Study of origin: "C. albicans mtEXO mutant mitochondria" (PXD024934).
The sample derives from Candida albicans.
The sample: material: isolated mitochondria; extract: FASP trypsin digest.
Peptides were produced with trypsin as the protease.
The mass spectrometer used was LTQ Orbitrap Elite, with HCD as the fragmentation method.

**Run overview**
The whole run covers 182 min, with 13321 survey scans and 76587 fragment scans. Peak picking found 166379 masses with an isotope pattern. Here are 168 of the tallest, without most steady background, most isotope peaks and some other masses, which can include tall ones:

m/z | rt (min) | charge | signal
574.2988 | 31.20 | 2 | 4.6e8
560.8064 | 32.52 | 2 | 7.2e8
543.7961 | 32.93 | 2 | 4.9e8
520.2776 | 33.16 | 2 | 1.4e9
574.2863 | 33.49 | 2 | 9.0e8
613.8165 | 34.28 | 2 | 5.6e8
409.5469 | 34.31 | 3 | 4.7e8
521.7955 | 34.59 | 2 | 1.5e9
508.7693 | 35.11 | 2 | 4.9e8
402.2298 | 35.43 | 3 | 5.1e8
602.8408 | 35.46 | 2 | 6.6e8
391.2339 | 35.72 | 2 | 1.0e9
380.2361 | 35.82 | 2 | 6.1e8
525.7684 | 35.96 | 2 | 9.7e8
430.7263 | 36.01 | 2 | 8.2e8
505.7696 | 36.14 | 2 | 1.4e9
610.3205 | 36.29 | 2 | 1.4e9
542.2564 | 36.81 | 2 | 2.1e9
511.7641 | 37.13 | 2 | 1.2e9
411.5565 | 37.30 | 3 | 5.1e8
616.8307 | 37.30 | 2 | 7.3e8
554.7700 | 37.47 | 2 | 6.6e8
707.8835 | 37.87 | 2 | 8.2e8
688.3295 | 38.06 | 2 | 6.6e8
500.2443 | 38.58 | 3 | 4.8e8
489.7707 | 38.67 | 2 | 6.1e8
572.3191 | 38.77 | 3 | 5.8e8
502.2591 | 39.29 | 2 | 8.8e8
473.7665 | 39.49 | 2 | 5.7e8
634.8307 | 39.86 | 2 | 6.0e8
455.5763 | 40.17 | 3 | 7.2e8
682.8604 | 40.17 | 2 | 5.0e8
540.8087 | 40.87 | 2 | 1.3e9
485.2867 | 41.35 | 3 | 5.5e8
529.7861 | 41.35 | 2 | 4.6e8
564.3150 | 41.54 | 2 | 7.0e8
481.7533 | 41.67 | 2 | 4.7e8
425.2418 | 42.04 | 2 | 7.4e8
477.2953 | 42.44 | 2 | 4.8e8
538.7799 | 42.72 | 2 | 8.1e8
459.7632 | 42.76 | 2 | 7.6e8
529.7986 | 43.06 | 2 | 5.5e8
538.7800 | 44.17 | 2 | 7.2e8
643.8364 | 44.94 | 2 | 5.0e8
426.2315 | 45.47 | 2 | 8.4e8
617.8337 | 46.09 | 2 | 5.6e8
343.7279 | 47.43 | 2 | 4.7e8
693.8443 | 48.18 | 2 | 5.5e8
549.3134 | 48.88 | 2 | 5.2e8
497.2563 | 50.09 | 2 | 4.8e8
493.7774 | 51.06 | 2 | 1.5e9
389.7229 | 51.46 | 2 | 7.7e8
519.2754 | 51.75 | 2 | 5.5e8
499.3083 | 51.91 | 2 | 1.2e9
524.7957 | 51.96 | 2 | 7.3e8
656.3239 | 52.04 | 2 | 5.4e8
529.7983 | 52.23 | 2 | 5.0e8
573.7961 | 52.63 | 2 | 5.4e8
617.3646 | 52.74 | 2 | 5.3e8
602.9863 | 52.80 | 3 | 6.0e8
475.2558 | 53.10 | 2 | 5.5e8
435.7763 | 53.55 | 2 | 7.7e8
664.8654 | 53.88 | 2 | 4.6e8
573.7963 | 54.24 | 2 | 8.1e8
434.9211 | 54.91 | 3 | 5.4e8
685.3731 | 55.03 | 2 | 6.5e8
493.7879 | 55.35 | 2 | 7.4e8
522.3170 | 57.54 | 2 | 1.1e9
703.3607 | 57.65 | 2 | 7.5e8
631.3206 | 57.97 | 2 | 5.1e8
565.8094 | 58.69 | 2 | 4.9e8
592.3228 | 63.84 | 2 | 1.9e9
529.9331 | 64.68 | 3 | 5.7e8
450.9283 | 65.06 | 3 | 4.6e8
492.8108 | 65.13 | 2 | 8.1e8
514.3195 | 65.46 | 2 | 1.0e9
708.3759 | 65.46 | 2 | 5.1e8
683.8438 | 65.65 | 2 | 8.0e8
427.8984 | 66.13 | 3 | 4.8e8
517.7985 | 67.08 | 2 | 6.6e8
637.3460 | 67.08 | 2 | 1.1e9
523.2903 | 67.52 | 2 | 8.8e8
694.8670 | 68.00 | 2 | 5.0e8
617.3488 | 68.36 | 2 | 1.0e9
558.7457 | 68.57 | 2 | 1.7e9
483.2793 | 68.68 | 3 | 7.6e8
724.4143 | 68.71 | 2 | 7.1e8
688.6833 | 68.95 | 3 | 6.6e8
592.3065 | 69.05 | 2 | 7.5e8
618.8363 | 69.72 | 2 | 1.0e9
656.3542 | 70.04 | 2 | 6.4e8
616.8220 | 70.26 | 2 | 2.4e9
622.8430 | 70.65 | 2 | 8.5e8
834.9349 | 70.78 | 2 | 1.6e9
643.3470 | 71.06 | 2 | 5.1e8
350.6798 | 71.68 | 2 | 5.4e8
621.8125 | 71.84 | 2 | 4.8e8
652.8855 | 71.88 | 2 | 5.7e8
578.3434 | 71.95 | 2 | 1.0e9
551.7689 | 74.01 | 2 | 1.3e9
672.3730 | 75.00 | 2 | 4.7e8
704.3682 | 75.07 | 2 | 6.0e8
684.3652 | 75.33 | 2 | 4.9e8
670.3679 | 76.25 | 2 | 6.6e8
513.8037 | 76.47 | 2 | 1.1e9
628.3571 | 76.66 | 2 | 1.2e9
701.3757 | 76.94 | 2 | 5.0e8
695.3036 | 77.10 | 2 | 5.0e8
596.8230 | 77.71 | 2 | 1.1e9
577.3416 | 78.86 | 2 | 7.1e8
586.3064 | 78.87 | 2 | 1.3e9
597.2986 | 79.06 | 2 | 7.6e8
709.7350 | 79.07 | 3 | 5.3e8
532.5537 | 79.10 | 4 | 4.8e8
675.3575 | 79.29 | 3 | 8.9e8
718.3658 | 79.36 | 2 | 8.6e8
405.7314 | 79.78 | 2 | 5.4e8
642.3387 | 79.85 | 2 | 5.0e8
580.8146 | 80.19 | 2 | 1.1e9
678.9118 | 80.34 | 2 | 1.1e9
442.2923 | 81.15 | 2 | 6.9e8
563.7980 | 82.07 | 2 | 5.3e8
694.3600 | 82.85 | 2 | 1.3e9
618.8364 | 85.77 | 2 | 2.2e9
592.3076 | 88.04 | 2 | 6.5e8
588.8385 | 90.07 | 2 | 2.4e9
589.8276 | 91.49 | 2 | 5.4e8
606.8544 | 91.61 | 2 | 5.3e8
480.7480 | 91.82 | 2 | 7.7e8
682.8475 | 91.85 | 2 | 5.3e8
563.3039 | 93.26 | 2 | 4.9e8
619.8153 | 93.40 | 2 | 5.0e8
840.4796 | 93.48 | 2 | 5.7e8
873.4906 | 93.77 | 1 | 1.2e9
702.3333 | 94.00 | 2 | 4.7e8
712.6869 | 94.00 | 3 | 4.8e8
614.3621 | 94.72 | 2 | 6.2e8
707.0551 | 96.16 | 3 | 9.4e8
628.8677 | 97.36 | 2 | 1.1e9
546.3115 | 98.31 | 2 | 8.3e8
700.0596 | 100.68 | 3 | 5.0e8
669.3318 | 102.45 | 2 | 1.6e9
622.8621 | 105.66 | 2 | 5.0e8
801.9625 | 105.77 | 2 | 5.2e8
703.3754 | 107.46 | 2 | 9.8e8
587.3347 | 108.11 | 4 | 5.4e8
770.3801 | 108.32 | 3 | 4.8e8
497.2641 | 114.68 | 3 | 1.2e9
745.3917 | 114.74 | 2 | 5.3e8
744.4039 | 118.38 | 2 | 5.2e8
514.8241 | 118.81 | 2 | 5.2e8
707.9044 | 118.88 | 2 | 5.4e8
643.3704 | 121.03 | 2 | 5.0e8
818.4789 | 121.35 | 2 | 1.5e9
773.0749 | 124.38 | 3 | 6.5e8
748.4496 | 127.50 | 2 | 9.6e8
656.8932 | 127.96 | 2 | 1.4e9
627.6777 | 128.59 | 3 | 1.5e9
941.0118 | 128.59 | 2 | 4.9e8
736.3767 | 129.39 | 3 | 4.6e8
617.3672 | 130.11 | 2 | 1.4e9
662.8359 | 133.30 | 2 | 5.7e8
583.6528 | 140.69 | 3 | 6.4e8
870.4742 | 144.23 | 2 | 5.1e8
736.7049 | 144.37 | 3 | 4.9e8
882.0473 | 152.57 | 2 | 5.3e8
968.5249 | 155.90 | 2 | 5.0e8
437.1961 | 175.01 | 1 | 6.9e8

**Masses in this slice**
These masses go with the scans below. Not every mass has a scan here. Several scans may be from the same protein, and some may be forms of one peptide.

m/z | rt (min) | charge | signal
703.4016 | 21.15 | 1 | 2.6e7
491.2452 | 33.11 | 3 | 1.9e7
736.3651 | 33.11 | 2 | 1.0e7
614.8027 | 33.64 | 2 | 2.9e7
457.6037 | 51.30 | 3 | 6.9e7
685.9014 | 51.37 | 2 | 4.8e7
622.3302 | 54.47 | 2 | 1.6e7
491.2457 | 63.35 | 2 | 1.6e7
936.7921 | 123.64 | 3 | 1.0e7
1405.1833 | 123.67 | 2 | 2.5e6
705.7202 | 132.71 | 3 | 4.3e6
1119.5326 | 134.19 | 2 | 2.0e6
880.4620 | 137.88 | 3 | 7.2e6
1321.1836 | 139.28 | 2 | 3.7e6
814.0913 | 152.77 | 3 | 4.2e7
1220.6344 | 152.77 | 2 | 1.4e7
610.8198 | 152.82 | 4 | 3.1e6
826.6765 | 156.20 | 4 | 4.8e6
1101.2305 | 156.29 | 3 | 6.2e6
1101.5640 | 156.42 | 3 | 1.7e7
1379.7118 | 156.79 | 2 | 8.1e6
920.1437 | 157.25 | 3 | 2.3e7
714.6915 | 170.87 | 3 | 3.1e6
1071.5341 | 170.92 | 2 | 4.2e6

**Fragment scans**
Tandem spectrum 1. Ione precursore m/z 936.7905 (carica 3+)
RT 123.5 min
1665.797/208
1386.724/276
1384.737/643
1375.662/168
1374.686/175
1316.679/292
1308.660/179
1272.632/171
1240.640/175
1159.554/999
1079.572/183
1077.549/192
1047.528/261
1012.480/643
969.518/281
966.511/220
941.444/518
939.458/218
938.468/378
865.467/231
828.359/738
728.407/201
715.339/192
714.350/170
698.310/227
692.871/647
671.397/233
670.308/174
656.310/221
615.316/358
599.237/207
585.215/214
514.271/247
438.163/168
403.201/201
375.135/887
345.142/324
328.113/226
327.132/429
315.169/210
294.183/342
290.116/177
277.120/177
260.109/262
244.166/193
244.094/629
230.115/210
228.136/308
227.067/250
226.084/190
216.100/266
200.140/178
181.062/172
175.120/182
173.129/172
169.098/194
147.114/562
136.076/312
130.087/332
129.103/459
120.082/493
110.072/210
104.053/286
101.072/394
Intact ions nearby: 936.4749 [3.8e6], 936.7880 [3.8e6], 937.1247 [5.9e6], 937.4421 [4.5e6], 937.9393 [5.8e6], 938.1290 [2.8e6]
Best match: QDTQSGVSLNLNNENDLTHLTGYFK (prob. 99%)
Fragment ions:
  1012.48 b10-H2O
  244.09 b2
  147.11 y1
  120.08 immonium F
  129.10 y1-H2O
  327.13 b3-H2O
  101.07 a1
  615.32 y5
  294.18 y2
  130.09 y1-NH3
  345.14 b3
  136.08 immonium Y
  228.14 int LN
  216.10 a2
  227.07 b2-NH3
  514.27 y4
  865.47 y7
  698.31 b7-H2O
  328.11 b3-NH3
  966.51 y8
  230.12 int TQ
  110.07 immonium H
  315.17 int SLN
  1665.80 y14
  728.41 y6
  226.08 b2-H2O
  1308.66 y11
  200.14 int LN-CO
Likely co-fragmented peptide: VDGTDNIFALGDC(cam)TFTK, charge 2, m/z 937.44; its peaks: y5 656.31, y7 828.36, y8 941.44, y10 1159.55, y11 1272.63

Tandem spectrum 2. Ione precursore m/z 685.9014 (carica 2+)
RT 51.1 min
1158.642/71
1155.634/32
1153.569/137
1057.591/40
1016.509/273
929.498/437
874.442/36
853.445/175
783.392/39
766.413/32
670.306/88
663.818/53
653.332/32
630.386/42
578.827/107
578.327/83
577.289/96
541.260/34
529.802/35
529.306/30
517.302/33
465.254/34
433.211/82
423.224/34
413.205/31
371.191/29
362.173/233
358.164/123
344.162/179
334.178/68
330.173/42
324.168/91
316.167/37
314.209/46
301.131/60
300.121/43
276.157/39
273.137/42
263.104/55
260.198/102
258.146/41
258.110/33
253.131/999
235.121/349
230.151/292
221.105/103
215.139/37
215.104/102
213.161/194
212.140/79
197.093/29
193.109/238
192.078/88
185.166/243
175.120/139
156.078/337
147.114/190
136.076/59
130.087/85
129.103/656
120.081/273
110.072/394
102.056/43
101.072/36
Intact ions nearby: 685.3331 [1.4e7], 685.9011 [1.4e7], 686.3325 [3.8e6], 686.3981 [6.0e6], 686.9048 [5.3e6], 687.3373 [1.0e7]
Best match: VLTKPSDIQEIK (prob. 99%)
Fragment ions:
  129.10 y1-H2O
  929.50 y8
  185.17 a2
  213.16 b2
  147.11 y1
  260.20 y2
  130.09 y1-NH3
  1158.64 y10
  314.21 b3
  102.06 immonium E
  630.39 y5
  1057.59 y9
  101.07 immonium Q
  465.25 y8^2
  517.30 y4
  529.31 y9^2

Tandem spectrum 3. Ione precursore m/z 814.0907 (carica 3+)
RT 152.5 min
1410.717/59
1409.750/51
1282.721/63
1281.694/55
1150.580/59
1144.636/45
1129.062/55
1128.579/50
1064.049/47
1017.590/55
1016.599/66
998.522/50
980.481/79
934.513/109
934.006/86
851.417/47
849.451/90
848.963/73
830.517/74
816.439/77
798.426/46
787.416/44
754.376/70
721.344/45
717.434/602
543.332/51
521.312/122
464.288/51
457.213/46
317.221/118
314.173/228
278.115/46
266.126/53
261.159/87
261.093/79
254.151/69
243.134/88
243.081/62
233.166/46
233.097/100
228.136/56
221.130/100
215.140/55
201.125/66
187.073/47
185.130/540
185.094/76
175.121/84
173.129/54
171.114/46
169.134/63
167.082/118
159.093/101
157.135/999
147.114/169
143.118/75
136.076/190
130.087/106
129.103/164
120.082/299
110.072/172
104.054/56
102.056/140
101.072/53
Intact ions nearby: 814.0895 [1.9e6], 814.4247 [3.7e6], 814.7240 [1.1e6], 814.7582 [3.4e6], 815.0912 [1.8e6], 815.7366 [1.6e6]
Best match: AIEMEGLTWGAHQWIPVGFGIK (prob. 99%)
Fragment ions:
  157.14 a2
  717.43 y7
  185.13 b2
  120.08 immonium F
  314.17 b3
  110.07 immonium H
  147.11 y1
  129.10 y1-H2O
  102.06 immonium E
  521.31 y5
  317.22 y3
  934.51 y17^2 M+1
  130.09 y1-NH3
  159.09 immonium W
  233.10 int EM-CO
  243.13 int IE
  261.16 y5^2
  934.01 y17^2
  980.48 b18-NH3^2
  261.09 int EM
  143.12 int GL-CO
  830.52 y8
  848.96 y15^2
  254.15 int PVG
  1016.60 y9
  243.08 int EM-H2O
  104.05 immonium M
  1281.69 y11
  215.14 int LT
  101.07 immonium Q
  266.13 int HQ
  464.29 y4
  998.52 y18^2
  1128.58 y20^2
  187.07 int EG
  1064.05 y19^2
  171.11 int GL
  798.43 y14^2
  1144.64 y10

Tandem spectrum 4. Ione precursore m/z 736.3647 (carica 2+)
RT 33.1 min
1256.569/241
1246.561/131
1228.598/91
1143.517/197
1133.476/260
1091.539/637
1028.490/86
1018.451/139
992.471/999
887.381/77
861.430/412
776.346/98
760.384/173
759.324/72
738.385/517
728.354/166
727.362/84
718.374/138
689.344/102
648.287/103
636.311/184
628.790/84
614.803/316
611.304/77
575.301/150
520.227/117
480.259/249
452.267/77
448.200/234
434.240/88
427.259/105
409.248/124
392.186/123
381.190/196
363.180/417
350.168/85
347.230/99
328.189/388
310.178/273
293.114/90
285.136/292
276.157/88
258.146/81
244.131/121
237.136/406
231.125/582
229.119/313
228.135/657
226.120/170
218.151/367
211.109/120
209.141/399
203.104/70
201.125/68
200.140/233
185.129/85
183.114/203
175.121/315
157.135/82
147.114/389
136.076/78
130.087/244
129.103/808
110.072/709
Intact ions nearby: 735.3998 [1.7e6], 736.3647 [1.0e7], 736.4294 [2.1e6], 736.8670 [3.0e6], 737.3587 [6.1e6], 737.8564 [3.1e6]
Best match: DKHVMTANPATMR (prob. 99%)
Fragment ions:
  992.47 y9
  110.07 immonium H
  1091.54 y10
  363.18 b3-H2O
  861.43 y8
  614.80 y11^2
  175.12 y1
  480.26 b4
  381.19 b3
  760.38 y7
  226.12 b2-H2O
  575.30 y5
  244.13 b2
  689.34 y6
  1228.60 y11
  727.36 precursor-H2O^2
  611.30 b5
  452.27 a4

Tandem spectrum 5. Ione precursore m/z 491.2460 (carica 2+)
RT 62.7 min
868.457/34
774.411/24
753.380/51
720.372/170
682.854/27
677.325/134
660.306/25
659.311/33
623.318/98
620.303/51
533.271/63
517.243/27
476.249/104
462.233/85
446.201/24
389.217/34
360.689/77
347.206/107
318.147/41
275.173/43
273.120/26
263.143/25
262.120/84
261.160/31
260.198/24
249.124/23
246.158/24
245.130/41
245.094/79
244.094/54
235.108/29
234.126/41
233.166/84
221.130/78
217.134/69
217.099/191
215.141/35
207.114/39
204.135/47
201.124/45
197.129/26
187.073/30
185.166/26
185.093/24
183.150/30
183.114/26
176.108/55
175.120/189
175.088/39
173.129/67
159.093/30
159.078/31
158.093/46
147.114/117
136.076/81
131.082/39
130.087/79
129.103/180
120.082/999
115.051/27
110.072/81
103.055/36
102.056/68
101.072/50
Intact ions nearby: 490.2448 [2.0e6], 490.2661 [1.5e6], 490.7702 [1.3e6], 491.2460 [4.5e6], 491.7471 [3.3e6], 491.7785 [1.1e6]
Best match: FNPFSNAGK (prob. 99%)
Fragment ions:
  120.08 immonium F
  129.10 y1-H2O
  720.37 y7
  147.11 y1
  476.25 y5
  623.32 y6
  262.12 b2
  130.09 y1-NH3
  245.09 b2-NH3
  360.69 y7^2
  217.13 int PF-CO
  204.14 y2
  275.17 y3
  234.13 a2
  245.13 int PF
  389.22 y4
  517.24 int PFSNA
  273.12 int SNA
Likely co-fragmented peptide: FSTVGGELGSADTAR, charge 3, m/z 489.91; its peaks: y1 175.12, b2 235.11, y2 246.16, y3 347.21, y4 462.23, y5 533.27, y6 620.30, y7 677.33

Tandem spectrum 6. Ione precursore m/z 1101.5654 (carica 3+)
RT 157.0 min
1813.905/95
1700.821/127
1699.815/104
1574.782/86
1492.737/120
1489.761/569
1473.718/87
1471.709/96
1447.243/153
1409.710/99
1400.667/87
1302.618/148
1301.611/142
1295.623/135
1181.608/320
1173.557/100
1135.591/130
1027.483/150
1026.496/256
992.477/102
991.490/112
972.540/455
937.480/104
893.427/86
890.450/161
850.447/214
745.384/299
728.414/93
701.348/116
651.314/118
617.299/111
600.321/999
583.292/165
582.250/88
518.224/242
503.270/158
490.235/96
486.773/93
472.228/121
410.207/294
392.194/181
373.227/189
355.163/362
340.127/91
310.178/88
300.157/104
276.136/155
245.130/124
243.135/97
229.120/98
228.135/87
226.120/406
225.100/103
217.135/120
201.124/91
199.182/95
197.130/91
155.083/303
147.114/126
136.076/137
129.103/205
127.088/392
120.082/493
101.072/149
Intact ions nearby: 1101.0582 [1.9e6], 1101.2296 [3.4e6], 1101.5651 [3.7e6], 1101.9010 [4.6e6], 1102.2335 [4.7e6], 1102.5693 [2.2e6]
Best match: GPPGTPYEGGLFQVAIDIPQEYPFKPPQMK via the M+1 peak (prob. 85%); or other (prob. 15%)
Fragment ions:
  600.32 y5
  1489.76 y12
  120.08 immonium F
  972.54 y8
  226.12 int PQ
  127.09 a2
  355.16 int PQE
  155.08 b2
  745.38 y12^2
  410.21 b5
  1026.50 b11
  518.22 int PQEY
  850.45 y14-H2O^2
  129.10 y1-H2O
  373.23 int PFK
  392.19 b5-H2O
  583.29 y5-NH3
  503.27 y4
  276.14 int FQ
  101.07 immonium Q
  1302.62 b13 M+1
  1301.61 b13
  136.08 immonium Y
  1135.59 y9
  1700.82 y14-NH3
  147.11 y1
  245.13 int PF
  217.14 int PF-CO
  617.30 int PYEGGL
  300.16 int AID
  1699.82 b17
  1173.56 b12
  229.12 int ID
  1471.71 b15
  1813.91 y15-NH3
  728.41 y6
  486.77 y8^2
  201.12 int ID-CO
  228.14 int QV
  1400.67 b14

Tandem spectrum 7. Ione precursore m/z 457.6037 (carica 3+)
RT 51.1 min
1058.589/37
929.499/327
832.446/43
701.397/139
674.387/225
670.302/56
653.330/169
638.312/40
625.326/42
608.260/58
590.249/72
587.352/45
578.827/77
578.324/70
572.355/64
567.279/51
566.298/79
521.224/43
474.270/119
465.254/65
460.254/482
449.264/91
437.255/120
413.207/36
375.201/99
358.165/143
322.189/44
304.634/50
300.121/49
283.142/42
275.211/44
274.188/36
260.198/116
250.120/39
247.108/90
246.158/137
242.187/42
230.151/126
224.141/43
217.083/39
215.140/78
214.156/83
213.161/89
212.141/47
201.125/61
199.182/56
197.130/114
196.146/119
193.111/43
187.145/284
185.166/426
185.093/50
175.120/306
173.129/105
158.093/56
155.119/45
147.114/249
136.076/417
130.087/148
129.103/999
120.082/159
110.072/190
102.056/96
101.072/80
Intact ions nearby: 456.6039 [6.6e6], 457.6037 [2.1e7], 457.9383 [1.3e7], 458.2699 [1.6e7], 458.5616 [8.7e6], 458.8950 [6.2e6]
Same neutral mass as scan 2, at another charge and at about the same time. Recurring here: that scan's b2, y1, y2, y8 and y8^2.
Best match: VLTKPSDIQEIK (prob. 90%)
Fragment ions:
  129.10 y1-H2O
  185.17 a2
  929.50 y8
  147.11 y1
  130.09 y1-NH3
  260.20 y2
  102.06 immonium E
  213.16 b2
  101.07 immonium Q
  465.25 y8^2
  832.45 y7
  242.19 y2-H2O

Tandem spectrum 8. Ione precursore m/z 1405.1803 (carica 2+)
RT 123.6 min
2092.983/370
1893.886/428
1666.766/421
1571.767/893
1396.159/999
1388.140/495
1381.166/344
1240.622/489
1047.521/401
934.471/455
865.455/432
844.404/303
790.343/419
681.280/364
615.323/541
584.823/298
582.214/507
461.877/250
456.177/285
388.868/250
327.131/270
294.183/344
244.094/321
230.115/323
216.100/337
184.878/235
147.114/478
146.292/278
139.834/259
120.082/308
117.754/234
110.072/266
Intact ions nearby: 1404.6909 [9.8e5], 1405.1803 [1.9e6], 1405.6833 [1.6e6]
Best match: QDTQSGVSLNLNNEN(deam)DLTHLTGYFK (prob. 30%); or QDTQSGVSLNLNN(deam)ENDLTHLTGYFK (prob. 30%); or QDTQSGVSLNLN(deam)NENDLTHLTGYFK (prob. 20%); or other (prob. 20%)
Fragment ions, assuming the first:
  1396.16 precursor-H2O^2
  615.32 y5
  147.11 y1
  865.46 y7
  1893.89 y16
  1666.77 y14
  1047.52 y18^2
  294.18 y2
  216.10 a2
  230.12 int TQ
  244.09 b2
  120.08 immonium F
  456.18 b4-NH3
  327.13 b3-H2O
  110.07 immonium H

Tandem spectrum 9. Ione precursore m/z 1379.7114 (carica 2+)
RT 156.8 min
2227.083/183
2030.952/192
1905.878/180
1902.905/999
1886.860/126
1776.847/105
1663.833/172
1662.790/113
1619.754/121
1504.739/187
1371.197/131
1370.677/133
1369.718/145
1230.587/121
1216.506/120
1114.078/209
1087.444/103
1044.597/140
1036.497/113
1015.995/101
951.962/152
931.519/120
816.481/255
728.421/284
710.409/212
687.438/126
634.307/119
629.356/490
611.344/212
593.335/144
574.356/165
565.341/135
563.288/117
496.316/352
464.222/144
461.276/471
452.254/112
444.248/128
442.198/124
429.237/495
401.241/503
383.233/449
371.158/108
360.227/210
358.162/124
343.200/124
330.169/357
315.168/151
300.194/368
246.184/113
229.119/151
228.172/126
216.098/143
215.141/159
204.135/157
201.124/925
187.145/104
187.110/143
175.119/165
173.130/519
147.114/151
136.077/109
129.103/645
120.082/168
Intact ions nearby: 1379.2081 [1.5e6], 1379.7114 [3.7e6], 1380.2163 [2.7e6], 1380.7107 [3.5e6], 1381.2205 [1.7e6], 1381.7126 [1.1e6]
Best match: SIVTLDVKPWDDETDLDELLTNVK (prob. 99%)
Fragment ions:
  1902.91 y16
  201.12 b2
  129.10 y1-H2O
  173.13 a2
  401.24 b4
  429.24 int VTLD
  629.36 b6
  461.28 y4
  383.23 b4-H2O
  300.19 b3
  330.17 int TLD
  496.32 b5-H2O
  728.42 b7
  816.48 y7
  611.34 b6-H2O
  710.41 b7-H2O
  360.23 y3
  2030.95 y17
  1504.74 y13
  2227.08 y19-H2O
  574.36 y5
  215.14 int TL
  951.96 y16^2
  147.11 y1
  229.12 int LD
  315.17 int TNV
  1369.72 b12
  216.10 int TN
  1044.60 y9
  1370.68 precursor-H2O^2
  1371.20 precursor-NH3^2
  444.25 y4-NH3
  228.17 y2-H2O
  687.44 y6
  358.16 int LDE
  343.20 y3-NH3
  1619.75 y14
  931.52 y8
  1036.50 b18^2
  246.18 y2
  187.15 int TL-CO
  1016.00 y17^2

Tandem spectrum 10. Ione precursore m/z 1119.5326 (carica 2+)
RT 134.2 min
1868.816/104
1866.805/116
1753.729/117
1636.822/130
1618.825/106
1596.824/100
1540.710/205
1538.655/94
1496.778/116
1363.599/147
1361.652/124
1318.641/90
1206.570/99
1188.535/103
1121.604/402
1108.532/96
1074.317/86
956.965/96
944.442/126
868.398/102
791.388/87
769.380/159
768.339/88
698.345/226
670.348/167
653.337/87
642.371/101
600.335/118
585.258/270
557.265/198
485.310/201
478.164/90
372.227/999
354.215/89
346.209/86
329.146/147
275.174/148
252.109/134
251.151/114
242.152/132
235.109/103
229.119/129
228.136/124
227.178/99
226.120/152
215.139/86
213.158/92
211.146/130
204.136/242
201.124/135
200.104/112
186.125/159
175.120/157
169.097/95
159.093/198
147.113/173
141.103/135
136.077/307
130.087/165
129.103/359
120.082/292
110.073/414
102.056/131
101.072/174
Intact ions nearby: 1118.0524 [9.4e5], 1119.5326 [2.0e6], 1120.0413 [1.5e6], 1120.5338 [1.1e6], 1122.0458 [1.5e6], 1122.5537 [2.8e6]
Best match: WFNHIASFTEEFEDLPAGK (prob. 99%)
Fragment ions:
  372.23 y4
  110.07 immonium H
  129.10 y1-H2O
  120.08 immonium F
  585.26 b4
  204.14 y2
  698.35 b5
  1540.71 y14
  485.31 y5
  159.09 immonium W
  557.27 a4
  147.11 y1
  670.35 a5
  130.09 y1-NH3
  186.13 y2-H2O
  769.38 b6
  226.12 int PAG
  275.17 y3
  201.12 int DL-CO
  141.10 int PA-CO
  252.11 int NH
  102.06 immonium E
  211.15 int LP
  229.12 int DL
  944.44 y17-NH3^2
  600.34 y6
  1753.73 b14
  1866.81 b15
  251.15 int HI
  235.11 int SF
  169.10 int PA
  354.22 y4-H2O

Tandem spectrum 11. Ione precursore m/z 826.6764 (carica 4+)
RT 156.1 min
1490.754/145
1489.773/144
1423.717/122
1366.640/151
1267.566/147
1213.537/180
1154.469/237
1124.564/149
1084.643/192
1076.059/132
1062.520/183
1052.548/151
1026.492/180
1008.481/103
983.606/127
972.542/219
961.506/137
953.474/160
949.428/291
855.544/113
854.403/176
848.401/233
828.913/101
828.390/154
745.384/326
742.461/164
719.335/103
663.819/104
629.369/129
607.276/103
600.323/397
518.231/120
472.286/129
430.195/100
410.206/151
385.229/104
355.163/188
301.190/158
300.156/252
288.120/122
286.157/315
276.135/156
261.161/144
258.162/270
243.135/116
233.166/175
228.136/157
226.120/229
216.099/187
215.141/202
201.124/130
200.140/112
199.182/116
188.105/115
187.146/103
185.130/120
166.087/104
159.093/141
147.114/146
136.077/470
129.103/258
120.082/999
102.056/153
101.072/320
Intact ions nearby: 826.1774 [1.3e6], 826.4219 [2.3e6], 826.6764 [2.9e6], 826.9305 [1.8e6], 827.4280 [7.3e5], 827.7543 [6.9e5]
Best match: GPPGTPYEGGLFQVAIDIPQEYPFKPPQMK via the M+2 peak (prob. 60%); or other (prob. 40%)
Fragment ions:
  120.08 immonium F
  136.08 immonium Y
  600.32 y5
  745.38 y12^2
  101.07 immonium Q
  129.10 y1-H2O
  300.16 int AID
  972.54 y8
  355.16 int PQE
  1026.49 b11
  228.14 int GGL
  102.06 immonium E
  410.21 b5
  147.11 y1
  1489.77 y12
  518.23 int PQEY
  1008.48 b11-H2O

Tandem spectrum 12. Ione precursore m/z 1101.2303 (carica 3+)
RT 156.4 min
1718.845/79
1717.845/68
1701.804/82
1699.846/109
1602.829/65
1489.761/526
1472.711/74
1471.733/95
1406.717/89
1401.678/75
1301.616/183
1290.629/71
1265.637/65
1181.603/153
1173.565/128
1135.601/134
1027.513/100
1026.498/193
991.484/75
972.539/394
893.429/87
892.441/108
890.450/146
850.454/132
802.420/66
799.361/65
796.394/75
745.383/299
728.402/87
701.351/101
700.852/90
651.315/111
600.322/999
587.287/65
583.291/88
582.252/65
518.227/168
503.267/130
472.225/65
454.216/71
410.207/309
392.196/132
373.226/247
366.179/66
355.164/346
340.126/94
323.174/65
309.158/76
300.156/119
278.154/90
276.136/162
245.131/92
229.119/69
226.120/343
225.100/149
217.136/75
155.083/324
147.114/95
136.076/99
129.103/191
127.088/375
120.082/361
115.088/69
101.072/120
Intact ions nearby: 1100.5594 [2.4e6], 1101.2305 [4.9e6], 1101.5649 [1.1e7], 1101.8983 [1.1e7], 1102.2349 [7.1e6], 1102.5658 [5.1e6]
Best match: GPPGTPYEGGLFQVAIDIPQEYPFKPPQMK (prob. 95%)
Fragment ions:
  600.32 y5
  1489.76 y12
  972.54 y8
  127.09 a2
  120.08 immonium F
  355.16 int PQE
  226.12 int PQ
  155.08 b2
  410.21 b5
  745.38 y12^2
  373.23 int PFK
  1026.50 b11
  129.10 y1-H2O
  1301.62 b13
  518.23 int PQEY
  276.14 int FQ
  1135.60 y9
  392.20 b5-H2O
  503.27 y4
  1173.57 b12
  101.07 immonium Q
  300.16 int AID
  1699.85 b17
  136.08 immonium Y
  1471.73 b15
  147.11 y1
  245.13 int PF
  278.15 y2
  583.29 y5-NH3
  309.16 b4
  217.14 int PF-CO
  454.22 int PPQM
  229.12 int ID
  1602.83 y13
  323.17 int PPQ
  799.36 b8

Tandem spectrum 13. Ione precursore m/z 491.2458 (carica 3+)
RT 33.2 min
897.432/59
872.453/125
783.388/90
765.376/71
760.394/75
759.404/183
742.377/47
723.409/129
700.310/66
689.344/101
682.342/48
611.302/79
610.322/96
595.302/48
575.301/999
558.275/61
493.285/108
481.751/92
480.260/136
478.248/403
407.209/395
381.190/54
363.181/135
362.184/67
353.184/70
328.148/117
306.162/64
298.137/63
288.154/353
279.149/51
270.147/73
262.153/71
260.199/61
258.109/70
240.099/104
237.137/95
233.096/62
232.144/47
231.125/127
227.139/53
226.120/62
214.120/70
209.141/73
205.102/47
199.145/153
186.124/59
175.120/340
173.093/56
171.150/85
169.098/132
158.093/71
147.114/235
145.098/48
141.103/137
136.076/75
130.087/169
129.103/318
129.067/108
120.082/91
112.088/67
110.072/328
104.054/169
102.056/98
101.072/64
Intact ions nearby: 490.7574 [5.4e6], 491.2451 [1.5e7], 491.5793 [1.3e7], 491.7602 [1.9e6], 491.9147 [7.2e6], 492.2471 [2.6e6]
The same neutral mass as scan 4, in a different charge state and at about the same time. Recurring here: scan 4's b3, b4, b5, y1, y5 and y6.
Best match: DKHVMTANPATMR (prob. 99%)
Fragment ions:
  575.30 y5
  478.25 y4
  407.21 y3
  288.15 y5^2
  175.12 y1
  110.07 immonium H
  104.05 immonium M
  141.10 int PA-CO
  480.26 b4
  363.18 b3-H2O
  169.10 int PA
  689.34 y6
  237.14 int HV
  783.39 b7
  611.30 b5
  270.15 int PAT
  209.14 int HV-CO
  765.38 b7-H2O
  158.09 y1-NH3
  112.09 immonium R-NH3
  306.16 y2
  233.10 int MT
  226.12 b2-H2O
  558.28 y5-NH3
  897.43 b8
  173.09 int TA
  381.19 b3
  279.15 y5-H2O^2
  145.10 int TA-CO
  742.38 y7-H2O
  205.10 int MT-CO

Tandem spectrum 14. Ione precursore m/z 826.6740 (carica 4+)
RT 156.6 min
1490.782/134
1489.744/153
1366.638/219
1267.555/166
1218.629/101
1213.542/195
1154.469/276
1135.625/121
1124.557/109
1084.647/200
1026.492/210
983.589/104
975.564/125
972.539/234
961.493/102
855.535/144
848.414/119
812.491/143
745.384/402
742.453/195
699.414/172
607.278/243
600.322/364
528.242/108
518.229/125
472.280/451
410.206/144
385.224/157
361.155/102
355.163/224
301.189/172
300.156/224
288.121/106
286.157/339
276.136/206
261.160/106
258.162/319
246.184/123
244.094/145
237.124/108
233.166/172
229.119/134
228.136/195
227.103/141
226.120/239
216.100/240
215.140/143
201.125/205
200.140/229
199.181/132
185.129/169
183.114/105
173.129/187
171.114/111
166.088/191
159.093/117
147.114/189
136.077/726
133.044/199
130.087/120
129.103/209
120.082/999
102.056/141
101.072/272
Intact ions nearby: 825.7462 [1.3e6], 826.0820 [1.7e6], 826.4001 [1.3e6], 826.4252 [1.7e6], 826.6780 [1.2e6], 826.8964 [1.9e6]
Best match: GPPGTPYEGGLFQVAIDIPQEYPFKPPQMK via the M+2 peak (prob. 55%); or other (prob. 45%)
Fragment ions:
  120.08 immonium F
  136.08 immonium Y
  745.38 y12^2
  600.32 y5
  101.07 immonium Q
  972.54 y8
  300.16 int AID
  355.16 int PQE
  1026.49 b11
  129.10 y1-H2O
  228.14 int GGL
  147.11 y1
  244.09 int EGG
  410.21 b5
  102.06 immonium E
  518.23 int PQEY
  130.09 y1-NH3

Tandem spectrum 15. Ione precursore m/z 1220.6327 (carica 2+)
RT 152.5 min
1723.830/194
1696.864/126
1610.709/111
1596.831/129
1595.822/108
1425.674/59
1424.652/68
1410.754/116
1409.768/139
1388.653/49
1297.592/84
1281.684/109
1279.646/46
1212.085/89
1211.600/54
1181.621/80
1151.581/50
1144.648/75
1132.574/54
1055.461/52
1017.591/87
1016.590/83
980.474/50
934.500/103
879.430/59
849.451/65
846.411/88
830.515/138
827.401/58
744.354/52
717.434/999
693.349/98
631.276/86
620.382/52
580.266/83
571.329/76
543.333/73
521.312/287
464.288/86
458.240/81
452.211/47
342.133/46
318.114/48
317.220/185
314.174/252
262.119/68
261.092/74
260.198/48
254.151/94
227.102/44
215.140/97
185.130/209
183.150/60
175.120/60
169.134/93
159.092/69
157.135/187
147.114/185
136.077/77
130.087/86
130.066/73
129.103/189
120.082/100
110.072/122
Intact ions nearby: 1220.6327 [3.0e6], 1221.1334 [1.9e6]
Same neutral mass as scan 3, in a different charge state and at about the same time. The peaks in common include scan 3's y1, y3, y4, y5, y7, y8, y9 and y10.
Best match: AIEMEGLTWGAHQWIPVGFGIK (prob. 99%)
Fragment ions:
  717.43 y7
  521.31 y5
  314.17 b3
  185.13 b2
  1723.83 b15
  129.10 y1-H2O
  157.14 a2
  147.11 y1
  317.22 y3
  1409.77 y13
  830.52 y8
  1596.83 y14 M+1
  1696.86 y15
  110.07 immonium H
  1595.82 y14
  120.08 immonium F
  215.14 int LT
  254.15 int PVG
  1017.59 y9 M+1
  464.29 y4
  631.28 b6
  130.09 y1-NH3
  1016.59 y9
  458.24 int GLTW
  571.33 int PVGFGI
  1144.65 y10
  261.09 int EM
  159.09 immonium W
  1424.65 b13
  262.12 int GFG
  827.40 b8-H2O
  1211.60 precursor-H2O^2
  620.38 y6
  744.35 b7
  980.47 b18-NH3^2
  318.11 int MEG
  260.20 y2

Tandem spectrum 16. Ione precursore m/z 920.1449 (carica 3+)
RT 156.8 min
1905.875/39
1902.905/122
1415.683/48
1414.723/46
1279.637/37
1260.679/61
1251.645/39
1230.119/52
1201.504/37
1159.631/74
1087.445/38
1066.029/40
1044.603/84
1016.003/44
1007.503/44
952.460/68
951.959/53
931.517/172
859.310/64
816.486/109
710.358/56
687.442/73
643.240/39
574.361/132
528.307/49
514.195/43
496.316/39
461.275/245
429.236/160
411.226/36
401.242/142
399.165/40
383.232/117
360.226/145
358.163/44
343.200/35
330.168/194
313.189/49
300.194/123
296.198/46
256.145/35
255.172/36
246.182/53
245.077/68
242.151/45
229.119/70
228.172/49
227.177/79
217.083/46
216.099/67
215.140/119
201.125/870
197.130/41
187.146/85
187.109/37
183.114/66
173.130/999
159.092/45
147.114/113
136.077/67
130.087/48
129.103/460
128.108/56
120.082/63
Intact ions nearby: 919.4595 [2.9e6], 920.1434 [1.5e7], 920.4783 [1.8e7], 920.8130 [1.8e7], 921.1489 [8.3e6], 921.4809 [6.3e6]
The same neutral mass as scan 9, at another charge and at about the same time. The peaks in common include scan 9's y5, y6, y7, y8, y9, y16, y16^2 and y17^2.
Best match: SIVTLDVKPWDDETDLDELLTNVK (prob. 99%)
Fragment ions:
  173.13 a2
  201.13 b2
  129.10 y1-H2O
  461.28 y4
  330.17 int TLD
  931.52 y8
  429.24 int VTLD
  360.23 y3
  401.24 b4
  574.36 y5
  300.19 b3
  1902.91 y16
  215.14 int TL
  383.23 b4-H2O
  147.11 y1
  816.49 y7
  187.15 int TL-CO
  1044.60 y9
  227.18 int LL
  1159.63 y10
  687.44 y6
  229.12 int LD
  952.46 y16^2 M+1
  245.08 int DE
  216.10 int TN
  183.11 b2-H2O
  1260.68 y11
  246.18 y2
  951.96 y16^2
  1230.12 y21^2
  228.17 y2-H2O
  130.09 y1-NH3
  217.08 int TD
  159.09 immonium W
  1007.50 y17-NH3^2
  358.16 int LDE
  1016.00 y17^2
  514.20 int PWDD
  197.13 int TL-H2O
  399.17 int PWD
  643.24 int PWDDE
  496.32 b5-H2O
  343.20 y3-NH3

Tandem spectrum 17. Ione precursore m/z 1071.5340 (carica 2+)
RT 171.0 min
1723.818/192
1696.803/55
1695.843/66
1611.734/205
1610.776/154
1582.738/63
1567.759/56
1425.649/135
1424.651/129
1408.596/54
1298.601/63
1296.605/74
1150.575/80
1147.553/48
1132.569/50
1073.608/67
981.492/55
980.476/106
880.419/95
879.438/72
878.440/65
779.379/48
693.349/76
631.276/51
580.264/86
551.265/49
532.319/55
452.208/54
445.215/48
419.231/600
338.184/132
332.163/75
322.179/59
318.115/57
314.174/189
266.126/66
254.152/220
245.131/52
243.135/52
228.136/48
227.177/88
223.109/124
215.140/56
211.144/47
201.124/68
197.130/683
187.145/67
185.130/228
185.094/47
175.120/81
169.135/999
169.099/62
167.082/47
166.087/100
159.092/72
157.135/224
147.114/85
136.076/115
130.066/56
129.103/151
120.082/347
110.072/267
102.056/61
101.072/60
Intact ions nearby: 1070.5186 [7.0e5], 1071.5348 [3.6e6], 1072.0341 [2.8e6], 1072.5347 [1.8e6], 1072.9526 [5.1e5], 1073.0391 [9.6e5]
Relative to scan 3, this peptide measures about 298.20 Da lighter. The peaks in common include scan 3's b2 and b3. Shifted by that mass: that scan's y4 to 166.09 (y1 here), y5 to 223.11 (y2 here), y7 to 419.23 (y4 here), y8 to 532.32 (y5 here).
Best match: AIEMEGLTWGAHQWIPVGF (prob. 99%)
Fragment ions:
  419.23 y4
  120.08 immonium F
  110.07 immonium H
  185.13 b2
  157.14 a2
  254.15 int PVG
  1723.82 b15
  314.17 b3
  223.11 y2
  980.48 b18-NH3^2
  166.09 y1
  1296.61 b12
  159.09 immonium W
  266.13 int GAH
  1695.84 a15
  102.06 immonium E
  101.07 immonium Q
  322.18 y3
  318.12 int MEG
  532.32 y5
  452.21 int HQW
  631.28 b6
  445.22 b4

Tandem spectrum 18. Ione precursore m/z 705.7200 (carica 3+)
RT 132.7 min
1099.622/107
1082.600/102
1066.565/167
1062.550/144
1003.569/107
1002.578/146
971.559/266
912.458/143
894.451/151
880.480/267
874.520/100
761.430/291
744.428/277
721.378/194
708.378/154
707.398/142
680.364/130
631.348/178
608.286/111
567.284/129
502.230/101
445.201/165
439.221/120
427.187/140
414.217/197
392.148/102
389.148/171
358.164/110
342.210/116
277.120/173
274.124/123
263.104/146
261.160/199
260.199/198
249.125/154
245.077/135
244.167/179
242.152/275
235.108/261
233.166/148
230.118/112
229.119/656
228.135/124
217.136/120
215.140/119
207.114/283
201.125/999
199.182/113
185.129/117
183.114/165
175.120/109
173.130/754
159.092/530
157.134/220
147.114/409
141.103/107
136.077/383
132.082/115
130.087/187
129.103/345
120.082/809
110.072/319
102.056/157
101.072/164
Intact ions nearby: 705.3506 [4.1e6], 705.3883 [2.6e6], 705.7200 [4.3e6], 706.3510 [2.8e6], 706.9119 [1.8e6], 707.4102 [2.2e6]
Best match: IYHPNISSVTGAIC(cam)LDILK via the M+1 peak (prob. 90%)
Fragment ions:
  147.11 y1
  136.08 immonium Y
  129.10 y1-H2O
  110.07 immonium H
  761.43 y6
  242.15 int GAI
  260.20 y2
  414.22 b3
  721.38 b6-NH3
  130.09 y1-NH3
  894.45 b8-H2O
  1002.58 y9
  912.46 b8
  680.36 y13-NH3^2
  608.29 b5-NH3
  874.52 y7

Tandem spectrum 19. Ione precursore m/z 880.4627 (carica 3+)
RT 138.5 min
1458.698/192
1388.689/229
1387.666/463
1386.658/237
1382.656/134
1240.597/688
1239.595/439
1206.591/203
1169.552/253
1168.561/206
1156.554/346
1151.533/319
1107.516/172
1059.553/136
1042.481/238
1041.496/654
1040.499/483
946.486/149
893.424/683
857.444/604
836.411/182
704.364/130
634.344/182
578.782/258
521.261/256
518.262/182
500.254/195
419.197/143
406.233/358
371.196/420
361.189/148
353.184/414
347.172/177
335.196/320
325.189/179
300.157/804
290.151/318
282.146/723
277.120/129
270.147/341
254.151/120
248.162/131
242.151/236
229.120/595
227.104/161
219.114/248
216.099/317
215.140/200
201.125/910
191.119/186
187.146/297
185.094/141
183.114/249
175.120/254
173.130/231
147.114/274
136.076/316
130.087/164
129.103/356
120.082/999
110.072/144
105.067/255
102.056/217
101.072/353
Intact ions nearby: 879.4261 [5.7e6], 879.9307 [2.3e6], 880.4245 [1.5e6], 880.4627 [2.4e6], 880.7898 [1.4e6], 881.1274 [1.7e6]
Best match: SSLISLQSLLQSPEPSDPQDAEVAK (prob. 60%); or other (prob. 40%)
Fragment ions:
  201.13 y2-NH3
  1041.50 y10-H2O
  857.44 y8
  129.10 y1-H2O
  101.07 immonium Q
  1156.55 y11
  270.15 b3-H2O
  147.11 y1
  578.78 y11^2
  1042.48 y10-NH3
  102.06 immonium E
  130.09 y1-NH3
  1382.66 y13

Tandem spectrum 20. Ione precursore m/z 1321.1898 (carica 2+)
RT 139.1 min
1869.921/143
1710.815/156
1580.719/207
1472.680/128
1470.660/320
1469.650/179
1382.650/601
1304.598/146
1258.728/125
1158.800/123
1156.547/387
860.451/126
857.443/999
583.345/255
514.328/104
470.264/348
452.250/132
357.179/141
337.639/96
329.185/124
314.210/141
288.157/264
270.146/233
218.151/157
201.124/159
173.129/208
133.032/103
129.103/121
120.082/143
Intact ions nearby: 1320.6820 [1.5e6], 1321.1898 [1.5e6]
Best match: SSLISLQSLLQSPEPSDPQDAEVAK via the M+2 peak (prob. 90%)
Fragment ions:
  857.44 y8
  1382.65 y13
  1156.55 y11
  470.26 b5-H2O
  1470.66 y14 M+1
  288.16 b3
  583.35 b6-H2O
  270.15 b3-H2O
  1580.72 y15-NH3
  1469.65 y14
  201.12 y2-NH3
  218.15 y2
  1710.82 y16
  314.21 int SLI
  329.19 int SLQ
  129.10 y1-H2O

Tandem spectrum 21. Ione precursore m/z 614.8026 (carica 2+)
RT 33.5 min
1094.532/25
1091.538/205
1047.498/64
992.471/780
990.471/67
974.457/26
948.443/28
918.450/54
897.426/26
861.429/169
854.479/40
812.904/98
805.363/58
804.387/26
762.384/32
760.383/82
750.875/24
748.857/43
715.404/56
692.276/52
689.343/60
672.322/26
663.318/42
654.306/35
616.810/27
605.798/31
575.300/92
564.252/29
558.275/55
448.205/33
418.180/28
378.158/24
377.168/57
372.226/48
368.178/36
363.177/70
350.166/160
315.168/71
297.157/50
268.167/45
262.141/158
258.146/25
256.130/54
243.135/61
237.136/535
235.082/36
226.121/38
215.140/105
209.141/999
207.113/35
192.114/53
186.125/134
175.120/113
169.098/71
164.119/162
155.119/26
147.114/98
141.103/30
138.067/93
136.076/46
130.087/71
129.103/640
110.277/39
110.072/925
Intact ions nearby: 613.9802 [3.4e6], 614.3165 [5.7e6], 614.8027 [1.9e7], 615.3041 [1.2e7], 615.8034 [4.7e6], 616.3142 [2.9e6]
Relative to scan 4, the neutral mass is about 243.12 Da lighter. Shared peaks include that scan's y1, y5, y6, y7, y8, y9 and y10. Moved by the same mass: scan 4's b4 to 237.14 (b2 here), b5 to 368.18 (b3 here).
Best match: HVMTANPATMR (prob. 99%)
Fragment ions:
  209.14 a2
  110.07 immonium H
  992.47 y9
  237.14 b2
  1091.54 y10
  861.43 y8
  350.17 b3-H2O
  175.12 y1
  575.30 y5
  760.38 y7
  169.10 int PA
  689.34 y6
  558.28 y5-NH3
  368.18 b3
  654.31 b6
  605.80 precursor-H2O^2
  141.10 int PA-CO
  418.18 int MTAN
  672.32 y6-NH3
  804.39 b8-H2O
  974.46 y9-H2O

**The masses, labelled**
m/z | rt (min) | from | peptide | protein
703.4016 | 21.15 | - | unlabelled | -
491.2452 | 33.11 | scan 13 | DKHVMTANPATMR | Large ribosomal subunit protein mL53 (A0A1D8PSW9)
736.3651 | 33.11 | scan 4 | DKHVMTANPATMR | Large ribosomal subunit protein mL53 (A0A1D8PSW9)
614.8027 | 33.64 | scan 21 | HVMTANPATMR | Large ribosomal subunit protein mL53 (A0A1D8PSW9)
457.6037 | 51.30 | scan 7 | VLTKPSDIQEIK | Large ribosomal subunit protein mL53 (A0A1D8PSW9)
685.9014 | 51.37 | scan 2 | VLTKPSDIQEIK | Large ribosomal subunit protein mL53 (A0A1D8PSW9)
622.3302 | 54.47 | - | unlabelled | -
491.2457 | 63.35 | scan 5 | FNPFSNAGK | Large ribosomal subunit protein mL53 (A0A1D8PSW9)
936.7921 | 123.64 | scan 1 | QDTQSGVSLNLNNENDLTHLTGYFK | Ubiquitin-conjugating enzyme E2 1 (A0A1D8PQD4)
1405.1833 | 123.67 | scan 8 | QDTQSGVSLNLNNEN(deam)DLTHLTGYFK (site uncertain) | Ubiquitin-conjugating enzyme E2 1 (A0A1D8PQD4)
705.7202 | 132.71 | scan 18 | IYHPNISSVTGAIC(cam)LDILK via the M+1 peak | Ubiquitin-conjugating enzyme E2 1 (A0A1D8PQD4)
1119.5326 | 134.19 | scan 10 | WFNHIASFTEEFEDLPAGK | EFB1
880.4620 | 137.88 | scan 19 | SSLISLQSLLQSPEPSDPQDAEVAK (uncertain) | Ubiquitin-conjugating enzyme E2 1 (A0A1D8PQD4), if the peptide is right
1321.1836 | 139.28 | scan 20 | SSLISLQSLLQSPEPSDPQDAEVAK via the M+2 peak | Ubiquitin-conjugating enzyme E2 1 (A0A1D8PQD4)
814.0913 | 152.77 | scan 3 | AIEMEGLTWGAHQWIPVGFGIK | EFB1
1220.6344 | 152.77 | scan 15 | AIEMEGLTWGAHQWIPVGFGIK | EFB1
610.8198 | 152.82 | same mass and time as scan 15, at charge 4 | AIEMEGLTWGAHQWIPVGFGIK | EFB1
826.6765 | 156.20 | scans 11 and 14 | GPPGTPYEGGLFQVAIDIPQEYPFKPPQMK via the M+2 peak (uncertain) | Ubiquitin-conjugating enzyme E2 1 (A0A1D8PQD4), if the peptide is right
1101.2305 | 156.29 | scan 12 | GPPGTPYEGGLFQVAIDIPQEYPFKPPQMK | Ubiquitin-conjugating enzyme E2 1 (A0A1D8PQD4)
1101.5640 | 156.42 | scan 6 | GPPGTPYEGGLFQVAIDIPQEYPFKPPQMK via the M+1 peak | Ubiquitin-conjugating enzyme E2 1 (A0A1D8PQD4)
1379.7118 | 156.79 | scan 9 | SIVTLDVKPWDDETDLDELLTNVK | EFB1
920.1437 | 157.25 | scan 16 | SIVTLDVKPWDDETDLDELLTNVK | EFB1
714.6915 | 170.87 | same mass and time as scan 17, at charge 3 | AIEMEGLTWGAHQWIPVGF | EFB1
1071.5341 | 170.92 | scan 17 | AIEMEGLTWGAHQWIPVGF | EFB1

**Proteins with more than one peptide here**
- Scans 1, 6, 8, 12, 18 and 20: 4 peptides of Ubiquitin-conjugating enzyme E2 1 (CAALFM_C604280WA, A0A1D8PQD4). These scans cover residues 16-70, 75-93 and 104-128 of its 232 residues. Scans 11, 14 and 19 may belong here too.
- Scans 2, 4, 5, 7, 13 and 21: 4 peptides of Large ribosomal subunit protein mL53 (CAALFM_CR05150WA, A0A1D8PSW9). These scans cover residues 13-21, 40-51 and 56-68 of its 91 residues.
- Scans 3, 9, 10, 15, 16 and 17: 4 peptides of Translation elongation factor 1 subunit beta (EFB1, A0A1D8PM35). These scans cover residues 51-69 and 128-173 of its 213 residues.